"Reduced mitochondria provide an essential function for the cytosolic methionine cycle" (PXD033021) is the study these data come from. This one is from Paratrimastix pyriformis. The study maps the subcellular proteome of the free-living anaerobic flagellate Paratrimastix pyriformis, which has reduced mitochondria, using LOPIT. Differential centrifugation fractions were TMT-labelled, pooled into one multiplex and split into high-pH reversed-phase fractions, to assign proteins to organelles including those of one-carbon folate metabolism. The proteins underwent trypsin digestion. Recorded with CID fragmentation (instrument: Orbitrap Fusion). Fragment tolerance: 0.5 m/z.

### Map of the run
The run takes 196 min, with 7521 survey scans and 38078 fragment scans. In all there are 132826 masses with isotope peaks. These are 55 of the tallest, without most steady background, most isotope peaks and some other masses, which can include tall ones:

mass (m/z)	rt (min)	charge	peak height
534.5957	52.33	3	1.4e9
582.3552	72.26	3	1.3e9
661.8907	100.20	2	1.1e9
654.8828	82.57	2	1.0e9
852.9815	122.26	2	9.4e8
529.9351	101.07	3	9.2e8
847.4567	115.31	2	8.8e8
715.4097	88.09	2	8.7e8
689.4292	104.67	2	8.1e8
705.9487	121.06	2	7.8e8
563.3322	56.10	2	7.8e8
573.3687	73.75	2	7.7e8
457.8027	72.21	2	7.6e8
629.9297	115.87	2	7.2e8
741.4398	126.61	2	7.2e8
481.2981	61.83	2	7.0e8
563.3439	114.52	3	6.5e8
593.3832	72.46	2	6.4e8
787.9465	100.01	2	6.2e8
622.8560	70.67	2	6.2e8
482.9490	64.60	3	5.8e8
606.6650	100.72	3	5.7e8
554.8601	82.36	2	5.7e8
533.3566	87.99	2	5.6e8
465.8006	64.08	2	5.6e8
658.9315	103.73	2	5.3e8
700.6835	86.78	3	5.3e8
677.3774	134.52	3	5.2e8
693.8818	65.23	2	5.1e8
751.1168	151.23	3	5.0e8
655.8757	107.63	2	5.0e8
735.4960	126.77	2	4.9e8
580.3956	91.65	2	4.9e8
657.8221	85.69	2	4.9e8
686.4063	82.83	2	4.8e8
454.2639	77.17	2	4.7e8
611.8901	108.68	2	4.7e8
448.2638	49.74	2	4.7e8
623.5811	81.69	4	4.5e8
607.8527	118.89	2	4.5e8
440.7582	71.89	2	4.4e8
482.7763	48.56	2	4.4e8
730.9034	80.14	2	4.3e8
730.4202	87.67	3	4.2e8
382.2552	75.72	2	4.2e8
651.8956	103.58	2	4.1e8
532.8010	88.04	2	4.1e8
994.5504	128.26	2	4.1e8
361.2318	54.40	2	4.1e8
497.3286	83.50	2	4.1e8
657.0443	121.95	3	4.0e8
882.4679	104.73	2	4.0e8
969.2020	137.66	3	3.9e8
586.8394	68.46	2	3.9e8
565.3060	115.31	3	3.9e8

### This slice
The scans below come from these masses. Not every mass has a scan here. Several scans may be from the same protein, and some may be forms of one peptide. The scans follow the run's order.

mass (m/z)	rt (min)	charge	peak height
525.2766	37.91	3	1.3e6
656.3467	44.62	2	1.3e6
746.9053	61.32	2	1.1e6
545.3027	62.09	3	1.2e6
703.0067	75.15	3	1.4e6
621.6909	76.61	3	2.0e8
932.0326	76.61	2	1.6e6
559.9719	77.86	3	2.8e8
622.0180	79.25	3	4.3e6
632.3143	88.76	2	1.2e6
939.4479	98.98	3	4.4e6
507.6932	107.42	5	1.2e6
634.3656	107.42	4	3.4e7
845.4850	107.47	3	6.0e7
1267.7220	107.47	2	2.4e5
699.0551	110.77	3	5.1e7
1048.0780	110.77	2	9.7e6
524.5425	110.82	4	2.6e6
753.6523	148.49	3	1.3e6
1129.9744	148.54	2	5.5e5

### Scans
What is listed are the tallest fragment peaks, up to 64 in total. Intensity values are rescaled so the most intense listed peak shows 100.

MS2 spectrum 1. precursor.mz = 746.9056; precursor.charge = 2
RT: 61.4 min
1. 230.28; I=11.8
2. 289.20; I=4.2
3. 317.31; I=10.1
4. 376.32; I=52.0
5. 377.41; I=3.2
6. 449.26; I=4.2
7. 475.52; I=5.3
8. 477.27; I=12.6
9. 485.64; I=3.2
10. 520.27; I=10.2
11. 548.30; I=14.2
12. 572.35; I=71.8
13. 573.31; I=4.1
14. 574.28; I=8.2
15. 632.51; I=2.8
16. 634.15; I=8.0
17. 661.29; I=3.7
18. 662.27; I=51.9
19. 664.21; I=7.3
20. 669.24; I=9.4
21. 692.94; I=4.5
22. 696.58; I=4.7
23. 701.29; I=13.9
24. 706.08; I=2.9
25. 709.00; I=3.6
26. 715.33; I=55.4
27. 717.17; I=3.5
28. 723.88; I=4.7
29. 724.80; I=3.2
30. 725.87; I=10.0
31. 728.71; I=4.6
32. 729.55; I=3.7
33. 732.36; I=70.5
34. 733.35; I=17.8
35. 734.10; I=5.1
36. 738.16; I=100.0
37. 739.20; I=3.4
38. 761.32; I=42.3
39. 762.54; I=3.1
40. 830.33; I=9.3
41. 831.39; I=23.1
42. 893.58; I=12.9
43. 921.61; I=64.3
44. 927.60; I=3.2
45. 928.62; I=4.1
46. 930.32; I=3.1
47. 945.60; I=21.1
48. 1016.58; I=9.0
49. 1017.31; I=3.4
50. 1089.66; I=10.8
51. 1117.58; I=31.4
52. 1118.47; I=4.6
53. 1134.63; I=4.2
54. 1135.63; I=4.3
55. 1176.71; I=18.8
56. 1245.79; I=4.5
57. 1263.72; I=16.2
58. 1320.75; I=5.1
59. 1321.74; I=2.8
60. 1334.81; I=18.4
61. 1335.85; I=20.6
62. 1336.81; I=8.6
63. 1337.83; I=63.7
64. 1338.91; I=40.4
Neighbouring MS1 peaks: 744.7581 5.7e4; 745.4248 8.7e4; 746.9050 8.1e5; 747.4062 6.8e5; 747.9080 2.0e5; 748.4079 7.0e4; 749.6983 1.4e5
Likeliest peptide: (+229.16)-SC(+57.02)ANVC(+57.02)PVK(+229.16)
Estimated probability: 0.99
Also possible: none in contention
Peak identities: 289.20 = a1; 317.31 = b1; 376.32 = y1; 377.41 = y1 isotope; 449.26 = a2; 475.52 = y2; 477.27 = b2; 520.27 = a3; 548.30 = b3; 572.35 = y3; 573.31 = y3 isotope; 662.27 = b4; 732.36 = y4; 733.35 = y4 isotope; 738.16 = prec-H2O^2; 761.32 = b5; 831.39 = y5; 921.61 = b6; 927.60 = y6-H2O; 928.62 = y6-NH3; 945.60 = y6; 1016.58 = y7; 1089.66 = a8; 1117.58 = b8; 1118.47 = b8 isotope; 1176.71 = y8

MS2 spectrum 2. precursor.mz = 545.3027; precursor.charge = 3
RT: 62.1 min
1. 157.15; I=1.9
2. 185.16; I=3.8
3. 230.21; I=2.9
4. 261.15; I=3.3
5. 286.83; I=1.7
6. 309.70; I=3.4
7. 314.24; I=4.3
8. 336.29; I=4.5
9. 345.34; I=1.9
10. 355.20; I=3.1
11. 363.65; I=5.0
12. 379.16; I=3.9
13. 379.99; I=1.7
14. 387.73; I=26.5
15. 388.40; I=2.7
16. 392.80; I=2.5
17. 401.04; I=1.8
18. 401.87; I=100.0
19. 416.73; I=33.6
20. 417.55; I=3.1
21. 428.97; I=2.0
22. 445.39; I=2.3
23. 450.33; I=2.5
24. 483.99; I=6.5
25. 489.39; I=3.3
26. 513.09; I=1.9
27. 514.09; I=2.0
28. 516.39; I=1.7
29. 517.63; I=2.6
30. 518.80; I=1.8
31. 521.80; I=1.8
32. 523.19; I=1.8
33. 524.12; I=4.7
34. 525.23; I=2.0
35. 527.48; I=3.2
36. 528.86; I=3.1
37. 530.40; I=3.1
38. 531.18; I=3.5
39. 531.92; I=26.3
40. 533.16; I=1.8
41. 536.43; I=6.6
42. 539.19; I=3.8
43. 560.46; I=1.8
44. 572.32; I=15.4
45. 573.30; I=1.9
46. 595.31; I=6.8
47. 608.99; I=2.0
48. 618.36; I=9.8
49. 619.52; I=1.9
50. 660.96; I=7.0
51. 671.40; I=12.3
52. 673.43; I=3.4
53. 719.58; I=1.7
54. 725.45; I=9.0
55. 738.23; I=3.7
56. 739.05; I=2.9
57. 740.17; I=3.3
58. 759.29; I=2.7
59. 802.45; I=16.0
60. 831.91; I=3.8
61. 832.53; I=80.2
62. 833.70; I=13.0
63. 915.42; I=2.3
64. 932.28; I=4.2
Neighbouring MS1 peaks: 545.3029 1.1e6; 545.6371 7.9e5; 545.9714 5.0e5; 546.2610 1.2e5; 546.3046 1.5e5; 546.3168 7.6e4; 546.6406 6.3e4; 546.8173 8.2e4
Likeliest peptide: ALEMK(+229.16)PYPTQAR
Estimated probability: 0.99
Also possible: none in contention
Peak identities: 185.16 = b2; 314.24 = b3; 401.87 = b5^2; 416.73 = y7^2; 450.33 = b6^2; 531.92 = b7^2; 572.32 = y5; 573.30 = y5 isotope; 595.31 = y8^2; 660.96 = y9^2; 725.45 = y10^2; 802.45 = b5; 832.53 = y7; 833.70 = y7 isotope

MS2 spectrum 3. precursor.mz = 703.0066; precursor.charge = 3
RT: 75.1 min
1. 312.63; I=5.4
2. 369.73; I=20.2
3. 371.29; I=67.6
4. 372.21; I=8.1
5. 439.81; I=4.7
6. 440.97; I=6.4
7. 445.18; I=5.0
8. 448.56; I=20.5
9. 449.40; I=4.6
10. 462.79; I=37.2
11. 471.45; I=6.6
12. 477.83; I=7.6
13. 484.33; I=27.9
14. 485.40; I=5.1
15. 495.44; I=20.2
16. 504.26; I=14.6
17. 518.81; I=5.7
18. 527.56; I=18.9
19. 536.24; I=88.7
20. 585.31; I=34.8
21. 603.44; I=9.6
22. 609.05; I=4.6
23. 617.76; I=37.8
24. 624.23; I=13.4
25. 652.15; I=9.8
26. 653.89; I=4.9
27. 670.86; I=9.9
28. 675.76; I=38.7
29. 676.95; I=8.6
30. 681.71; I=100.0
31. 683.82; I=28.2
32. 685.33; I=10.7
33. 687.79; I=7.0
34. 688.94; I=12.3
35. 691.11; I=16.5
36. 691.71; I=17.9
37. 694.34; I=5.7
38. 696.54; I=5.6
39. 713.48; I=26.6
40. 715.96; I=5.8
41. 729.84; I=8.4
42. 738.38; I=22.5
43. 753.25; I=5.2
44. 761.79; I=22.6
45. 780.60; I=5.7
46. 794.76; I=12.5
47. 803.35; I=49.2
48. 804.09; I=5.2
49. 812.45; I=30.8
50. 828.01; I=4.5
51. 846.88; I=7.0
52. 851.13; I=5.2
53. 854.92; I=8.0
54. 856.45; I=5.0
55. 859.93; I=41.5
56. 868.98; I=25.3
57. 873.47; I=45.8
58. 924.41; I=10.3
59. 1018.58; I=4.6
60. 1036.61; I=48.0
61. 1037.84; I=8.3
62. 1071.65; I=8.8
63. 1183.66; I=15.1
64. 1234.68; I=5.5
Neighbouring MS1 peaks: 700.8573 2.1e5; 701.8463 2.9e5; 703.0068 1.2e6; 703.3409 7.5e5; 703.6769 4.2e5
Likeliest peptide: (+229.16)-QHENWM(+15.99)YC(+57.02)QTLPVR
Estimated probability: 0.99
Also possible: none in contention
Peak identities: 312.63 = b3^2; 369.73 = b4^2; 371.29 = y3; 372.21 = y3 isotope; 462.79 = b5^2; 484.33 = y4; 485.40 = y4 isotope; 495.44 = b2; 518.81 = y8^2; 536.24 = b6^2; 585.31 = y5; 617.76 = b7^2; 624.23 = b3; 685.33 = y10^2; 688.94 = b8-H2O^2; 696.54 = y6-NH3; 713.48 = y6; 738.38 = b4; 761.79 = b9^2; 803.35 = b10-H2O^2; 812.45 = b10^2; 856.45 = y7-NH3; 859.93 = b11-H2O^2; 868.98 = b11^2; 873.47 = y7; 924.41 = b5; 1018.58 = y8-H2O; 1036.61 = y8; 1071.65 = b6; 1183.66 = y9; 1234.68 = b7

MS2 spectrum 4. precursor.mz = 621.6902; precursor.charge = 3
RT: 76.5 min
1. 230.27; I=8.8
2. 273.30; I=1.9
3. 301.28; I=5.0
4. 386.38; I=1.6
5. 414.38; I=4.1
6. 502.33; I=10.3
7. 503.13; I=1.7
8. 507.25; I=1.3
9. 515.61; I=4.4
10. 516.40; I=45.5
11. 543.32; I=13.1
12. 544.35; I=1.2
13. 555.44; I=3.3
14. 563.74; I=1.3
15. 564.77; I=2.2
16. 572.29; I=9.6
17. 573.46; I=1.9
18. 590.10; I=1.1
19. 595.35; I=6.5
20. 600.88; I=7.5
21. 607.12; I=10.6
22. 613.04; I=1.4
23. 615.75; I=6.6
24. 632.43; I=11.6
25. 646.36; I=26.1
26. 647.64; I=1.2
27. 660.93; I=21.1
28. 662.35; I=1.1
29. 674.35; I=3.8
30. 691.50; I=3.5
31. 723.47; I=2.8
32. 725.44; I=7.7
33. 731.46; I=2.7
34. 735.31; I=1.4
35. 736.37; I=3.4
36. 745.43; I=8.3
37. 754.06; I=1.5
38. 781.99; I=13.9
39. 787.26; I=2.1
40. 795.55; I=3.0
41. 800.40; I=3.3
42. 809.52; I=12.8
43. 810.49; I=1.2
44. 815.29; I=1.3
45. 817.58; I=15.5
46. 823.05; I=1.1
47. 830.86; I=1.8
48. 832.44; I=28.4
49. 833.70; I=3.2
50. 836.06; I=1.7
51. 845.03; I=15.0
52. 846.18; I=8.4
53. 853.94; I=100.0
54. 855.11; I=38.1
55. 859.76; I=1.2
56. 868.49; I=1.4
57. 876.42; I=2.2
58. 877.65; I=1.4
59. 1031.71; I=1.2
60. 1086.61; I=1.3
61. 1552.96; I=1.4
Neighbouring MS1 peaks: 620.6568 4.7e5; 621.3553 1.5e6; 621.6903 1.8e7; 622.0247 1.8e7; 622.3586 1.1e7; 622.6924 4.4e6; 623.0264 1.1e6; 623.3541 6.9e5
Against scan 2, the neutral mass is about 229.16 Da heavier. Shared peaks include scan 2's y5, y7, y8^2, y9^2 and y10^2. Moved by the same mass, divided by the ion's charge: that scan's b2 to 414.38, b3 to 543.32, b5^2 to 516.40, b6^2 to 564.77.
Likeliest peptide: (+229.16)-ALEMK(+229.16)PYPTQAR
Estimated probability: 0.99
Also possible: none in contention
Peak identities: 301.28 = b1; 414.38 = b2; 516.40 = b5^2; 543.32 = b3; 544.35 = b3 isotope; 555.44 = y5-NH3; 564.77 = b6^2; 572.29 = y5; 573.46 = y5 isotope; 595.35 = y8^2; 615.75 = prec-H2O^3; 646.36 = b7^2 or a4; 660.93 = y9^2; 674.35 = b4; 725.44 = y10^2; 736.37 = b9-H2O^2; 745.43 = b9^2; 781.99 = y11^2; 800.40 = b10-H2O^2; 809.52 = b10^2; 832.44 = y7; 845.03 = b11^2

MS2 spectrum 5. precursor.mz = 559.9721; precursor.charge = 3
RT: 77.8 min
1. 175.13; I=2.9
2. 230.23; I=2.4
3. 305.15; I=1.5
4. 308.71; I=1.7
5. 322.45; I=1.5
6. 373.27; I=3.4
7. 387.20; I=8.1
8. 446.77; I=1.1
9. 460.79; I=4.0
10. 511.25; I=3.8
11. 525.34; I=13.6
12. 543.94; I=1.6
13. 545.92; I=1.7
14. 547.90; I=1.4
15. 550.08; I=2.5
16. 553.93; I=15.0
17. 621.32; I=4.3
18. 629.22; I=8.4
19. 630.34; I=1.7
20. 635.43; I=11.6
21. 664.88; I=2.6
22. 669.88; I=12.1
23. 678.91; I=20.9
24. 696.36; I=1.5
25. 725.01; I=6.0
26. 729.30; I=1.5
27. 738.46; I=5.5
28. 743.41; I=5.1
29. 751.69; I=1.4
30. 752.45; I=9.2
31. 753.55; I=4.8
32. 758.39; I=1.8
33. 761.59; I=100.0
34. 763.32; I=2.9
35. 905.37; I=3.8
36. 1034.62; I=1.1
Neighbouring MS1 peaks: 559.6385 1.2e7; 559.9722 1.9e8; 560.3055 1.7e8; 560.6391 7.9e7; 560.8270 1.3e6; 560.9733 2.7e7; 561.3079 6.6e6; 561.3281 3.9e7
Likeliest peptide: (+229.16)-GK(+229.16)EFEGYSFR
Estimated probability: 0.99
Also possible: none in contention
Peak identities: 175.13 = y1; 387.20 = b3^2; 460.79 = b4^2; 525.34 = b5^2; 553.93 = b6^2; 629.22 = y5; 630.34 = y5 isotope; 635.43 = b7^2; 669.88 = b8-H2O^2; 678.91 = b8^2; 743.41 = b9-H2O^2; 752.45 = b9^2; 758.39 = y6; 905.37 = y7

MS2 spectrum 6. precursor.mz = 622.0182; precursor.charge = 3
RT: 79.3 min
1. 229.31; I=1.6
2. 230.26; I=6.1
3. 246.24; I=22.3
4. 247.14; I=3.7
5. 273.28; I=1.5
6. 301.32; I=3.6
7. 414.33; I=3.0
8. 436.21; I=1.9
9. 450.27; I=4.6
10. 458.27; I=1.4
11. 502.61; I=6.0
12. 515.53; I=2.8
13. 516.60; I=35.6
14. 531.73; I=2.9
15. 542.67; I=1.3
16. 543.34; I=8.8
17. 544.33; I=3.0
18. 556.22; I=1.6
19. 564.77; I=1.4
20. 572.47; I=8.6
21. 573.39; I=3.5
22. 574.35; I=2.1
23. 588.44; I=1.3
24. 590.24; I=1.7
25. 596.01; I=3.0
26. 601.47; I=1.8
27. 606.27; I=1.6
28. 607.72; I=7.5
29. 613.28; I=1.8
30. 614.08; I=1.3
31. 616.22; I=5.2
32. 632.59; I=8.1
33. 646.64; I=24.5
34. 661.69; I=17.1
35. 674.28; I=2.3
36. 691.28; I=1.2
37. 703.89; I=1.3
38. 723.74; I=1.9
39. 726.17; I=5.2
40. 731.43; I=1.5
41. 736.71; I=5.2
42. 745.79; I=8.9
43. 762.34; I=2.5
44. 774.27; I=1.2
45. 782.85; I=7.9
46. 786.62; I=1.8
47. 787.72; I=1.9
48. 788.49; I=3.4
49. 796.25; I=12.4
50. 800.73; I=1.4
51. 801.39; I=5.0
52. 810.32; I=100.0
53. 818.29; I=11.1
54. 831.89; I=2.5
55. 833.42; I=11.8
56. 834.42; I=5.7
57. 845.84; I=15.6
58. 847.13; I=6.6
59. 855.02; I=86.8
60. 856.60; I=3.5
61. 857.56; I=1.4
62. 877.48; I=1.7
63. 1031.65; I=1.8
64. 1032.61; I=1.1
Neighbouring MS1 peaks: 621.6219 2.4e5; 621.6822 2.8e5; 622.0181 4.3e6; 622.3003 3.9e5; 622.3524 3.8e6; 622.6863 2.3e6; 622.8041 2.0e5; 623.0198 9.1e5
Against scan 4, this peptide measures about 0.98 Da heavier. Shared peaks include that scan's b1, b2, b3, b4, b5^2 and b9^2.
Likeliest peptide: (+229.16)-ALEMK(+229.16)PYPTQ(+0.98)AR
Estimated probability: 0.95
Also possible: none in contention
Peak identities: 246.24 = y2; 301.32 = b1; 414.33 = b2; 516.60 = b5^2; 543.34 = b3; 544.33 = b3 isotope; 596.01 = y8^2; 616.22 = prec-H2O^3; 646.64 = b7^2; 661.69 = y9^2; 674.28 = b4; 726.17 = y10^2; 745.79 = b9^2; 810.32 = b10^2; 833.42 = y7; 834.42 = y7 isotope; 845.84 = b11^2

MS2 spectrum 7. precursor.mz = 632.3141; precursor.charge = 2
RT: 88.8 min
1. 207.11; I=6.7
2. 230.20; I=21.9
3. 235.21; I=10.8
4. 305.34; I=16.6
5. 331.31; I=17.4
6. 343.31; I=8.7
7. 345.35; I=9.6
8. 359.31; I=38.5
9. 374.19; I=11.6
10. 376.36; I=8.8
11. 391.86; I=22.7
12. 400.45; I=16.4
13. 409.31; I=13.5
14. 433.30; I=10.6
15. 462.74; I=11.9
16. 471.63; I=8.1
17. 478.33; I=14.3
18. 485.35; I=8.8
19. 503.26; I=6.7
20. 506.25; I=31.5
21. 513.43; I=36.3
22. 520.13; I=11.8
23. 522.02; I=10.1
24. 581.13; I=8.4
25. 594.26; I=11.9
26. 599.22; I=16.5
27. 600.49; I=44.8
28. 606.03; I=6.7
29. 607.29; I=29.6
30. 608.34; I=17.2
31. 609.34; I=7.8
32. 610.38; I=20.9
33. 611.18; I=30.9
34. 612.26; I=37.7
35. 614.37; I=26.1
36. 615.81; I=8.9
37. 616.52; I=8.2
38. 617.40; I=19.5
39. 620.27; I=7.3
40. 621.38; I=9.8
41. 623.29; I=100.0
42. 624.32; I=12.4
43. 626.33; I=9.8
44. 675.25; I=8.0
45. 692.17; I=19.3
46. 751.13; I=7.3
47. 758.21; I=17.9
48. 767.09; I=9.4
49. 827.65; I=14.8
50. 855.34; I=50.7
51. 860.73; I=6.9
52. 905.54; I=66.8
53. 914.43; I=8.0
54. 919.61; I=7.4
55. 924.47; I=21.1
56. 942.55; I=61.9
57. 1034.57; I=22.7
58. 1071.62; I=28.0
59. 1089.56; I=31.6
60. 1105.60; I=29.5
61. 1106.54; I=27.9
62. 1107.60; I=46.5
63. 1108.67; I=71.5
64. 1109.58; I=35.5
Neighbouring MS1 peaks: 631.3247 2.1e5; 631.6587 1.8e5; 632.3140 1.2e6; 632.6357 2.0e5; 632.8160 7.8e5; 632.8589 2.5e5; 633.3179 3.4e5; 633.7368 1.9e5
Likeliest peptide: (+229.16)-EFEGYSFR
Estimated probability: 0.98
Also possible: none in contention
Peak identities: 331.31 = a1; 359.31 = b1; 409.31 = y3; 478.33 = a2; 506.25 = b2; 607.29 = a3; 617.40 = b3-H2O; 623.29 = prec-H2O^2; 758.21 = y6; 855.34 = b5; 905.54 = y7; 914.43 = a6; 924.47 = b6-H2O; 942.55 = b6; 1071.62 = b7-H2O; 1089.56 = b7

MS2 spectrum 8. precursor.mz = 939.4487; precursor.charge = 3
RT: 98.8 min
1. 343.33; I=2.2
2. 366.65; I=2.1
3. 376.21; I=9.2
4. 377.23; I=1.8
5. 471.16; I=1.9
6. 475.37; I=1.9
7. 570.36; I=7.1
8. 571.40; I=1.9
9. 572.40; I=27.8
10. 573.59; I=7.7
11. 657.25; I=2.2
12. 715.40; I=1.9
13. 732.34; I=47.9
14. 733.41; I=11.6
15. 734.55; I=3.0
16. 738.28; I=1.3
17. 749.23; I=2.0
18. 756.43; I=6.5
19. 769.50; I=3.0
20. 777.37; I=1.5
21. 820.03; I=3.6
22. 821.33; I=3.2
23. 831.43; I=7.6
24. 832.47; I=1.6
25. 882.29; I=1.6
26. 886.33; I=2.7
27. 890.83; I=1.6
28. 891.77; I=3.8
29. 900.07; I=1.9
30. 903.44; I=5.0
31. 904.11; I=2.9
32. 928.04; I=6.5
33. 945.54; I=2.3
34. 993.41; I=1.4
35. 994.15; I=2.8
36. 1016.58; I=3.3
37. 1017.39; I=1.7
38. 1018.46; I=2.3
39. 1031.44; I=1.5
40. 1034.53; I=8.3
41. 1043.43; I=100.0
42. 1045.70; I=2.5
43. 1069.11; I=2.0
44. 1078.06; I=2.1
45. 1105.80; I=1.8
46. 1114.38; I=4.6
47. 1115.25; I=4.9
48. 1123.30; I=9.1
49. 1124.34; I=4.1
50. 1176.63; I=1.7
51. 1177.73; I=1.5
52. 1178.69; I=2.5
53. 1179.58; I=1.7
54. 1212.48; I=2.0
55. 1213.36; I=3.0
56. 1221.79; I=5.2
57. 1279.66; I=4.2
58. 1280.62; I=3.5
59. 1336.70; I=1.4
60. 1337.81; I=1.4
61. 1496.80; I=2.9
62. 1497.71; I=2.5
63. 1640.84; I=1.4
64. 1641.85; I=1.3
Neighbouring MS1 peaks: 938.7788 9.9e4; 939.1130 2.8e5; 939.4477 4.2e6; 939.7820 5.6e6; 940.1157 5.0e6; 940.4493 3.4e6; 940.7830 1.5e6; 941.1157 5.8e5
Against scan 1, the neutral mass is about 1323.53 Da heavier. The peaks in common include that scan's y1, y3, y4, y5, y6 and y7.
Likeliest peptide: (+229.16)-IQVSVM(+15.99)DC(+57.02)TGC(+57.02)GSC(+57.02)ANVC(+57.02)PVK(+229.16)
Estimated probability: 0.99
Also possible: none in contention
Peak identities: 343.33 = b1; 366.65 = y4^2; 376.21 = y1; 377.23 = y1 isotope; 570.36 = b3; 571.40 = b3 isotope; 572.40 = y3; 573.59 = y3 isotope; 657.25 = b4; 732.34 = y4; 733.41 = y4 isotope; 756.43 = b5; 769.50 = y12^2; 820.03 = y13^2; 821.33 = b13^2; 831.43 = y5; 832.47 = y5 isotope; 903.44 = b6; 945.54 = y6; 1016.58 = y7; 1017.39 = y7 isotope; 1018.46 = b7; 1043.43 = b17^2; 1123.30 = b18^2; 1279.66 = b9; 1280.62 = b9 isotope

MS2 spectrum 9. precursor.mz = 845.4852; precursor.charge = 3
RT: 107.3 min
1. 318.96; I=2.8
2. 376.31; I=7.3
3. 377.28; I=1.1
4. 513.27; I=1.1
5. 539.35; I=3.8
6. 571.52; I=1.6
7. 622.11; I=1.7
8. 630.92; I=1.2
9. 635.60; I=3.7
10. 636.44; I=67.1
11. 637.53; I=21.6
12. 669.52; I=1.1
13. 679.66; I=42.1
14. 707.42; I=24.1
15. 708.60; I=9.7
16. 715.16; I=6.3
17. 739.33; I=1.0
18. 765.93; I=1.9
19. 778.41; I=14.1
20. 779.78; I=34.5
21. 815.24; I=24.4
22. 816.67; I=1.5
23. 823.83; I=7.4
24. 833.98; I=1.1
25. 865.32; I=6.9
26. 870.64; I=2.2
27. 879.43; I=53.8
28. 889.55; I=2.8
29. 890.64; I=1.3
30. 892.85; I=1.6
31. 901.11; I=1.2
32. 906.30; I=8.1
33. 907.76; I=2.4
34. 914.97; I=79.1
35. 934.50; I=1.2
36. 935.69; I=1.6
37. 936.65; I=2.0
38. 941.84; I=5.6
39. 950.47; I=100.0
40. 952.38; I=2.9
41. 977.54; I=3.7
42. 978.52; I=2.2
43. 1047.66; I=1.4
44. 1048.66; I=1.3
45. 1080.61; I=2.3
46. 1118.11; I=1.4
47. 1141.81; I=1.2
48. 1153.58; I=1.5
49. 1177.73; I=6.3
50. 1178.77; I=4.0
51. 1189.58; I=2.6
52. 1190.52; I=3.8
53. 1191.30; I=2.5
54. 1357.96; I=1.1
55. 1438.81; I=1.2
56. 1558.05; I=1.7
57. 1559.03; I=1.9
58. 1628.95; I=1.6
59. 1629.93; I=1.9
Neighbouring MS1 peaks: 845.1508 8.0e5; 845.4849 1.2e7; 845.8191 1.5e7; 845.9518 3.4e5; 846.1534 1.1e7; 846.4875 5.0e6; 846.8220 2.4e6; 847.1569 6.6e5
Likeliest peptide: (+229.16)-AVIRPYLVTDAEAQAAPYK(+229.16)
Estimated probability: 0.99
Also possible: none in contention
Peak identities: 318.96 = y3^2; 376.31 = y1; 377.28 = y1 isotope; 539.35 = y2; 636.44 = y3; 637.53 = y3 isotope; 679.66 = b10^2; 707.42 = y4; 708.60 = y4 isotope; 715.16 = b11^2; 778.41 = y5; 779.78 = b12^2; 815.24 = b13^2; 879.43 = b14^2; 889.55 = y6-NH3; 890.64 = y6-NH3 isotope; 914.97 = b15^2; 950.47 = b16^2; 977.54 = y7; 978.52 = y7 isotope; 1177.73 = y9; 1178.77 = y9 isotope; 1628.95 = b13; 1629.93 = b13 isotope

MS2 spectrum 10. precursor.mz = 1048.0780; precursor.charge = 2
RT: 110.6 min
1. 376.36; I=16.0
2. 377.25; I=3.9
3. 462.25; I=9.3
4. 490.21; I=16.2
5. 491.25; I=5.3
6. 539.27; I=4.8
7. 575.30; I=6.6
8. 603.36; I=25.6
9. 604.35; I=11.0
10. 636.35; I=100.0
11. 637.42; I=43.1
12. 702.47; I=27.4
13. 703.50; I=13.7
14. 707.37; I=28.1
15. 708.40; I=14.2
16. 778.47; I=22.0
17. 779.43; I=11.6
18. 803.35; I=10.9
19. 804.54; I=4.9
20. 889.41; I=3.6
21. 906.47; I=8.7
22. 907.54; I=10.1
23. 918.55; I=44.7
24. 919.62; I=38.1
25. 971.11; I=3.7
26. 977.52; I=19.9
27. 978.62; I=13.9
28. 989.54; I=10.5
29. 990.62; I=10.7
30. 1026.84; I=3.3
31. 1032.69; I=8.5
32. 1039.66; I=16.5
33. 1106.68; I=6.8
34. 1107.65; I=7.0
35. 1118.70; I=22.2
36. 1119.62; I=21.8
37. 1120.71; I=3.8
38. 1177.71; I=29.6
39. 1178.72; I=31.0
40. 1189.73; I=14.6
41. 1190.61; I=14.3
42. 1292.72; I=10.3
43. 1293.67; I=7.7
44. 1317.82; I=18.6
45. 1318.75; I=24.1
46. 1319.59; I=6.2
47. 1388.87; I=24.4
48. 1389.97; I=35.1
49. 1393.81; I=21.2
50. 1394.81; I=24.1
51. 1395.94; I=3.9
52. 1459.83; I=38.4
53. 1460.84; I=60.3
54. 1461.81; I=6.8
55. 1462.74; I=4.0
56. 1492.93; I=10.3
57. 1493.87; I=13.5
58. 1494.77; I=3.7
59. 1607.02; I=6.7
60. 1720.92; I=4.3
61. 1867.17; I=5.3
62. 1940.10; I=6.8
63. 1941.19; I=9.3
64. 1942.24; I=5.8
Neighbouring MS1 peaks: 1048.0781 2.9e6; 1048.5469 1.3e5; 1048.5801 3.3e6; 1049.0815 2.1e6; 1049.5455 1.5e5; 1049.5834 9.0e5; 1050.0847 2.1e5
Relative to scan 9, this peptide measures about 439.29 Da lighter. The peaks in common include scan 9's y1, y2, y3, y4, y5, y7 and y9. Moved by the same mass: that scan's b13 to 1189.73 (b9 here).
Likeliest peptide: (+229.16)-PYLVTDAEAQAAPYK(+229.16)
Estimated probability: 0.99
Also possible: none in contention
Peak identities: 376.36 = y1; 377.25 = y1 isotope; 462.25 = a2; 490.21 = b2; 491.25 = b2 isotope; 539.27 = y2; 575.30 = a3; 603.36 = b3; 604.35 = b3 isotope; 636.35 = y3; 637.42 = y3 isotope; 702.47 = b4; 703.50 = b4 isotope; 707.37 = y4; 708.40 = y4 isotope; 778.47 = y5; 779.43 = y5 isotope; 803.35 = b5 or y13^2; 889.41 = y6-NH3; 906.47 = y6; 918.55 = b6; 977.52 = y7; 978.62 = y7 isotope; 989.54 = b7; 1106.68 = y8; 1118.70 = b8; 1177.71 = y9; 1189.73 = b9; 1292.72 = y10; 1293.67 = y10 isotope; 1317.82 = b10; 1388.87 = b11; 1393.81 = y11; 1459.83 = b12; 1492.93 = y12

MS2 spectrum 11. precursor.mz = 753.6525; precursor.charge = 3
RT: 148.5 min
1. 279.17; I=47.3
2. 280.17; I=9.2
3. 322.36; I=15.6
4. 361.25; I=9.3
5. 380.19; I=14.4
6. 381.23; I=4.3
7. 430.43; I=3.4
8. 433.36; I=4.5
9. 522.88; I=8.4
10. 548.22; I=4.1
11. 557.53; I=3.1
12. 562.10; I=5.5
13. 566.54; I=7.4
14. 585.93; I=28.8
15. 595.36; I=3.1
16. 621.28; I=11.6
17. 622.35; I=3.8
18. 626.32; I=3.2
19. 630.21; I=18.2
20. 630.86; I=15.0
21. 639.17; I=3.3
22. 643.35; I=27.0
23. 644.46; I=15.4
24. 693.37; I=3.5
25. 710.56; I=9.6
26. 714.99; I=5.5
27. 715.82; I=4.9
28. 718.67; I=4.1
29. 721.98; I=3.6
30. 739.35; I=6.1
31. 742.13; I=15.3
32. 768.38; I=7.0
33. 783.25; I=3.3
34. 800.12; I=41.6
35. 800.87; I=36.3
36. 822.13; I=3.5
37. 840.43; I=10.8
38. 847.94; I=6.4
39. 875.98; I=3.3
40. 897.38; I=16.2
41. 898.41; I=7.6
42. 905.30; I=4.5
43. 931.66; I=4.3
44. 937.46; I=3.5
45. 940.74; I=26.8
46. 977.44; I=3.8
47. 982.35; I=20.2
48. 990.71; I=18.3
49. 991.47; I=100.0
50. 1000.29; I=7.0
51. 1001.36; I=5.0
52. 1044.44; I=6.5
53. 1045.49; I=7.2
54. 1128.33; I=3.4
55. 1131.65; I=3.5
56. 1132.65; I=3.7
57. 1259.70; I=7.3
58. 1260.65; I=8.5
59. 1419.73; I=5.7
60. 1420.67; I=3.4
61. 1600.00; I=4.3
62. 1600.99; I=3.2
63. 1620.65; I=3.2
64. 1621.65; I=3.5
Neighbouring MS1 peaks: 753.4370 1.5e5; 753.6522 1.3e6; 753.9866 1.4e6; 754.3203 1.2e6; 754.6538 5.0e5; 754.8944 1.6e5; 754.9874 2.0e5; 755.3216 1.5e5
Likeliest peptide: (+229.16)-MPYFEFSGAC(+57.02)GGC(+57.02)GETPY
Estimated probability: 0.99
Also possible: none in contention
Peak identities: 279.17 = y2; 361.25 = b1; 380.19 = y3; 381.23 = y3 isotope; 430.43 = a2; 522.88 = b6^2; 548.22 = y5-H2O; 621.28 = b3; 622.35 = b3 isotope; 630.21 = b9^2; 710.56 = b10^2; 768.38 = b4; 783.25 = y7; 840.43 = y8; 875.98 = b14^2; 897.38 = b5; 898.41 = b5 isotope; 940.74 = b15^2; 990.71 = b16^2; 1000.29 = y9; 1001.36 = y9 isotope; 1044.44 = b6; 1128.33 = y11; 1131.65 = b7; 1259.70 = b9; 1419.73 = b10; 1420.67 = b10 isotope; 1620.65 = y15-H2O

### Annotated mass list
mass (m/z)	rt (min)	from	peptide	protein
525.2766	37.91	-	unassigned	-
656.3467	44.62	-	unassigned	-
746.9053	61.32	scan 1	(+229.16)-SC(+57.02)ANVC(+57.02)PVK(+229.16)	Pyruvate:ferredoxin oxidoreductase (A0ABQ8UHW7)
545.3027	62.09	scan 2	ALEMK(+229.16)PYPTQAR	Pyruvate:ferredoxin oxidoreductase (A0ABQ8UHW7)
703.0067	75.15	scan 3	(+229.16)-QHENWM(+15.99)YC(+57.02)QTLPVR	Pyruvate:ferredoxin oxidoreductase (A0ABQ8UHW7)
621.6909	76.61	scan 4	(+229.16)-ALEMK(+229.16)PYPTQAR	Pyruvate:ferredoxin oxidoreductase (A0ABQ8UHW7)
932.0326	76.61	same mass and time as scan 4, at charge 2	(+229.16)-ALEMK(+229.16)PYPTQAR	Pyruvate:ferredoxin oxidoreductase (A0ABQ8UHW7)
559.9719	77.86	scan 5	(+229.16)-GK(+229.16)EFEGYSFR	Pyruvate:ferredoxin oxidoreductase (A0ABQ8UHW7)
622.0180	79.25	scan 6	(+229.16)-ALEMK(+229.16)PYPTQ(+0.98)AR	Pyruvate:ferredoxin oxidoreductase (A0ABQ8UHW7)
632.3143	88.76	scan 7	(+229.16)-EFEGYSFR	Pyruvate:ferredoxin oxidoreductase (A0ABQ8UHW7)
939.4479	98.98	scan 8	(+229.16)-IQVSVM(+15.99)DC(+57.02)TGC(+57.02)GSC(+57.02)ANVC(+57.02)PVK(+229.16)	Pyruvate:ferredoxin oxidoreductase (A0ABQ8UHW7)
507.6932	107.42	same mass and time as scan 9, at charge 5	(+229.16)-AVIRPYLVTDAEAQAAPYK(+229.16)	Pyruvate:ferredoxin oxidoreductase (A0ABQ8UHW7)
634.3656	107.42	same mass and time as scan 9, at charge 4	(+229.16)-AVIRPYLVTDAEAQAAPYK(+229.16)	Pyruvate:ferredoxin oxidoreductase (A0ABQ8UHW7)
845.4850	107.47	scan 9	(+229.16)-AVIRPYLVTDAEAQAAPYK(+229.16)	Pyruvate:ferredoxin oxidoreductase (A0ABQ8UHW7)
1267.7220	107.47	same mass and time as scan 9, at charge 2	(+229.16)-AVIRPYLVTDAEAQAAPYK(+229.16)	Pyruvate:ferredoxin oxidoreductase (A0ABQ8UHW7)
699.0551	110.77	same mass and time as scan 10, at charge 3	(+229.16)-PYLVTDAEAQAAPYK(+229.16)	Pyruvate:ferredoxin oxidoreductase (A0ABQ8UHW7)
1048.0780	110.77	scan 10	(+229.16)-PYLVTDAEAQAAPYK(+229.16)	Pyruvate:ferredoxin oxidoreductase (A0ABQ8UHW7)
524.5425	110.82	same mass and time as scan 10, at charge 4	(+229.16)-PYLVTDAEAQAAPYK(+229.16)	Pyruvate:ferredoxin oxidoreductase (A0ABQ8UHW7)
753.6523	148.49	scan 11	(+229.16)-MPYFEFSGAC(+57.02)GGC(+57.02)GETPY	Pyruvate:ferredoxin oxidoreductase (A0ABQ8UHW7)
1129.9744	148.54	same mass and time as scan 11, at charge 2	(+229.16)-MPYFEFSGAC(+57.02)GGC(+57.02)GETPY	Pyruvate:ferredoxin oxidoreductase (A0ABQ8UHW7)

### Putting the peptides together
- Scans 1, 2, 3, 4, 5, 6, 7, 8, 9, 10 and 11: 9 peptides of Pyruvate:ferredoxin oxidoreductase (PAPYR_5359, A0ABQ8UHW7). These scans cover residues 705-723, 733-789 and 809-826 of its 1200 residues.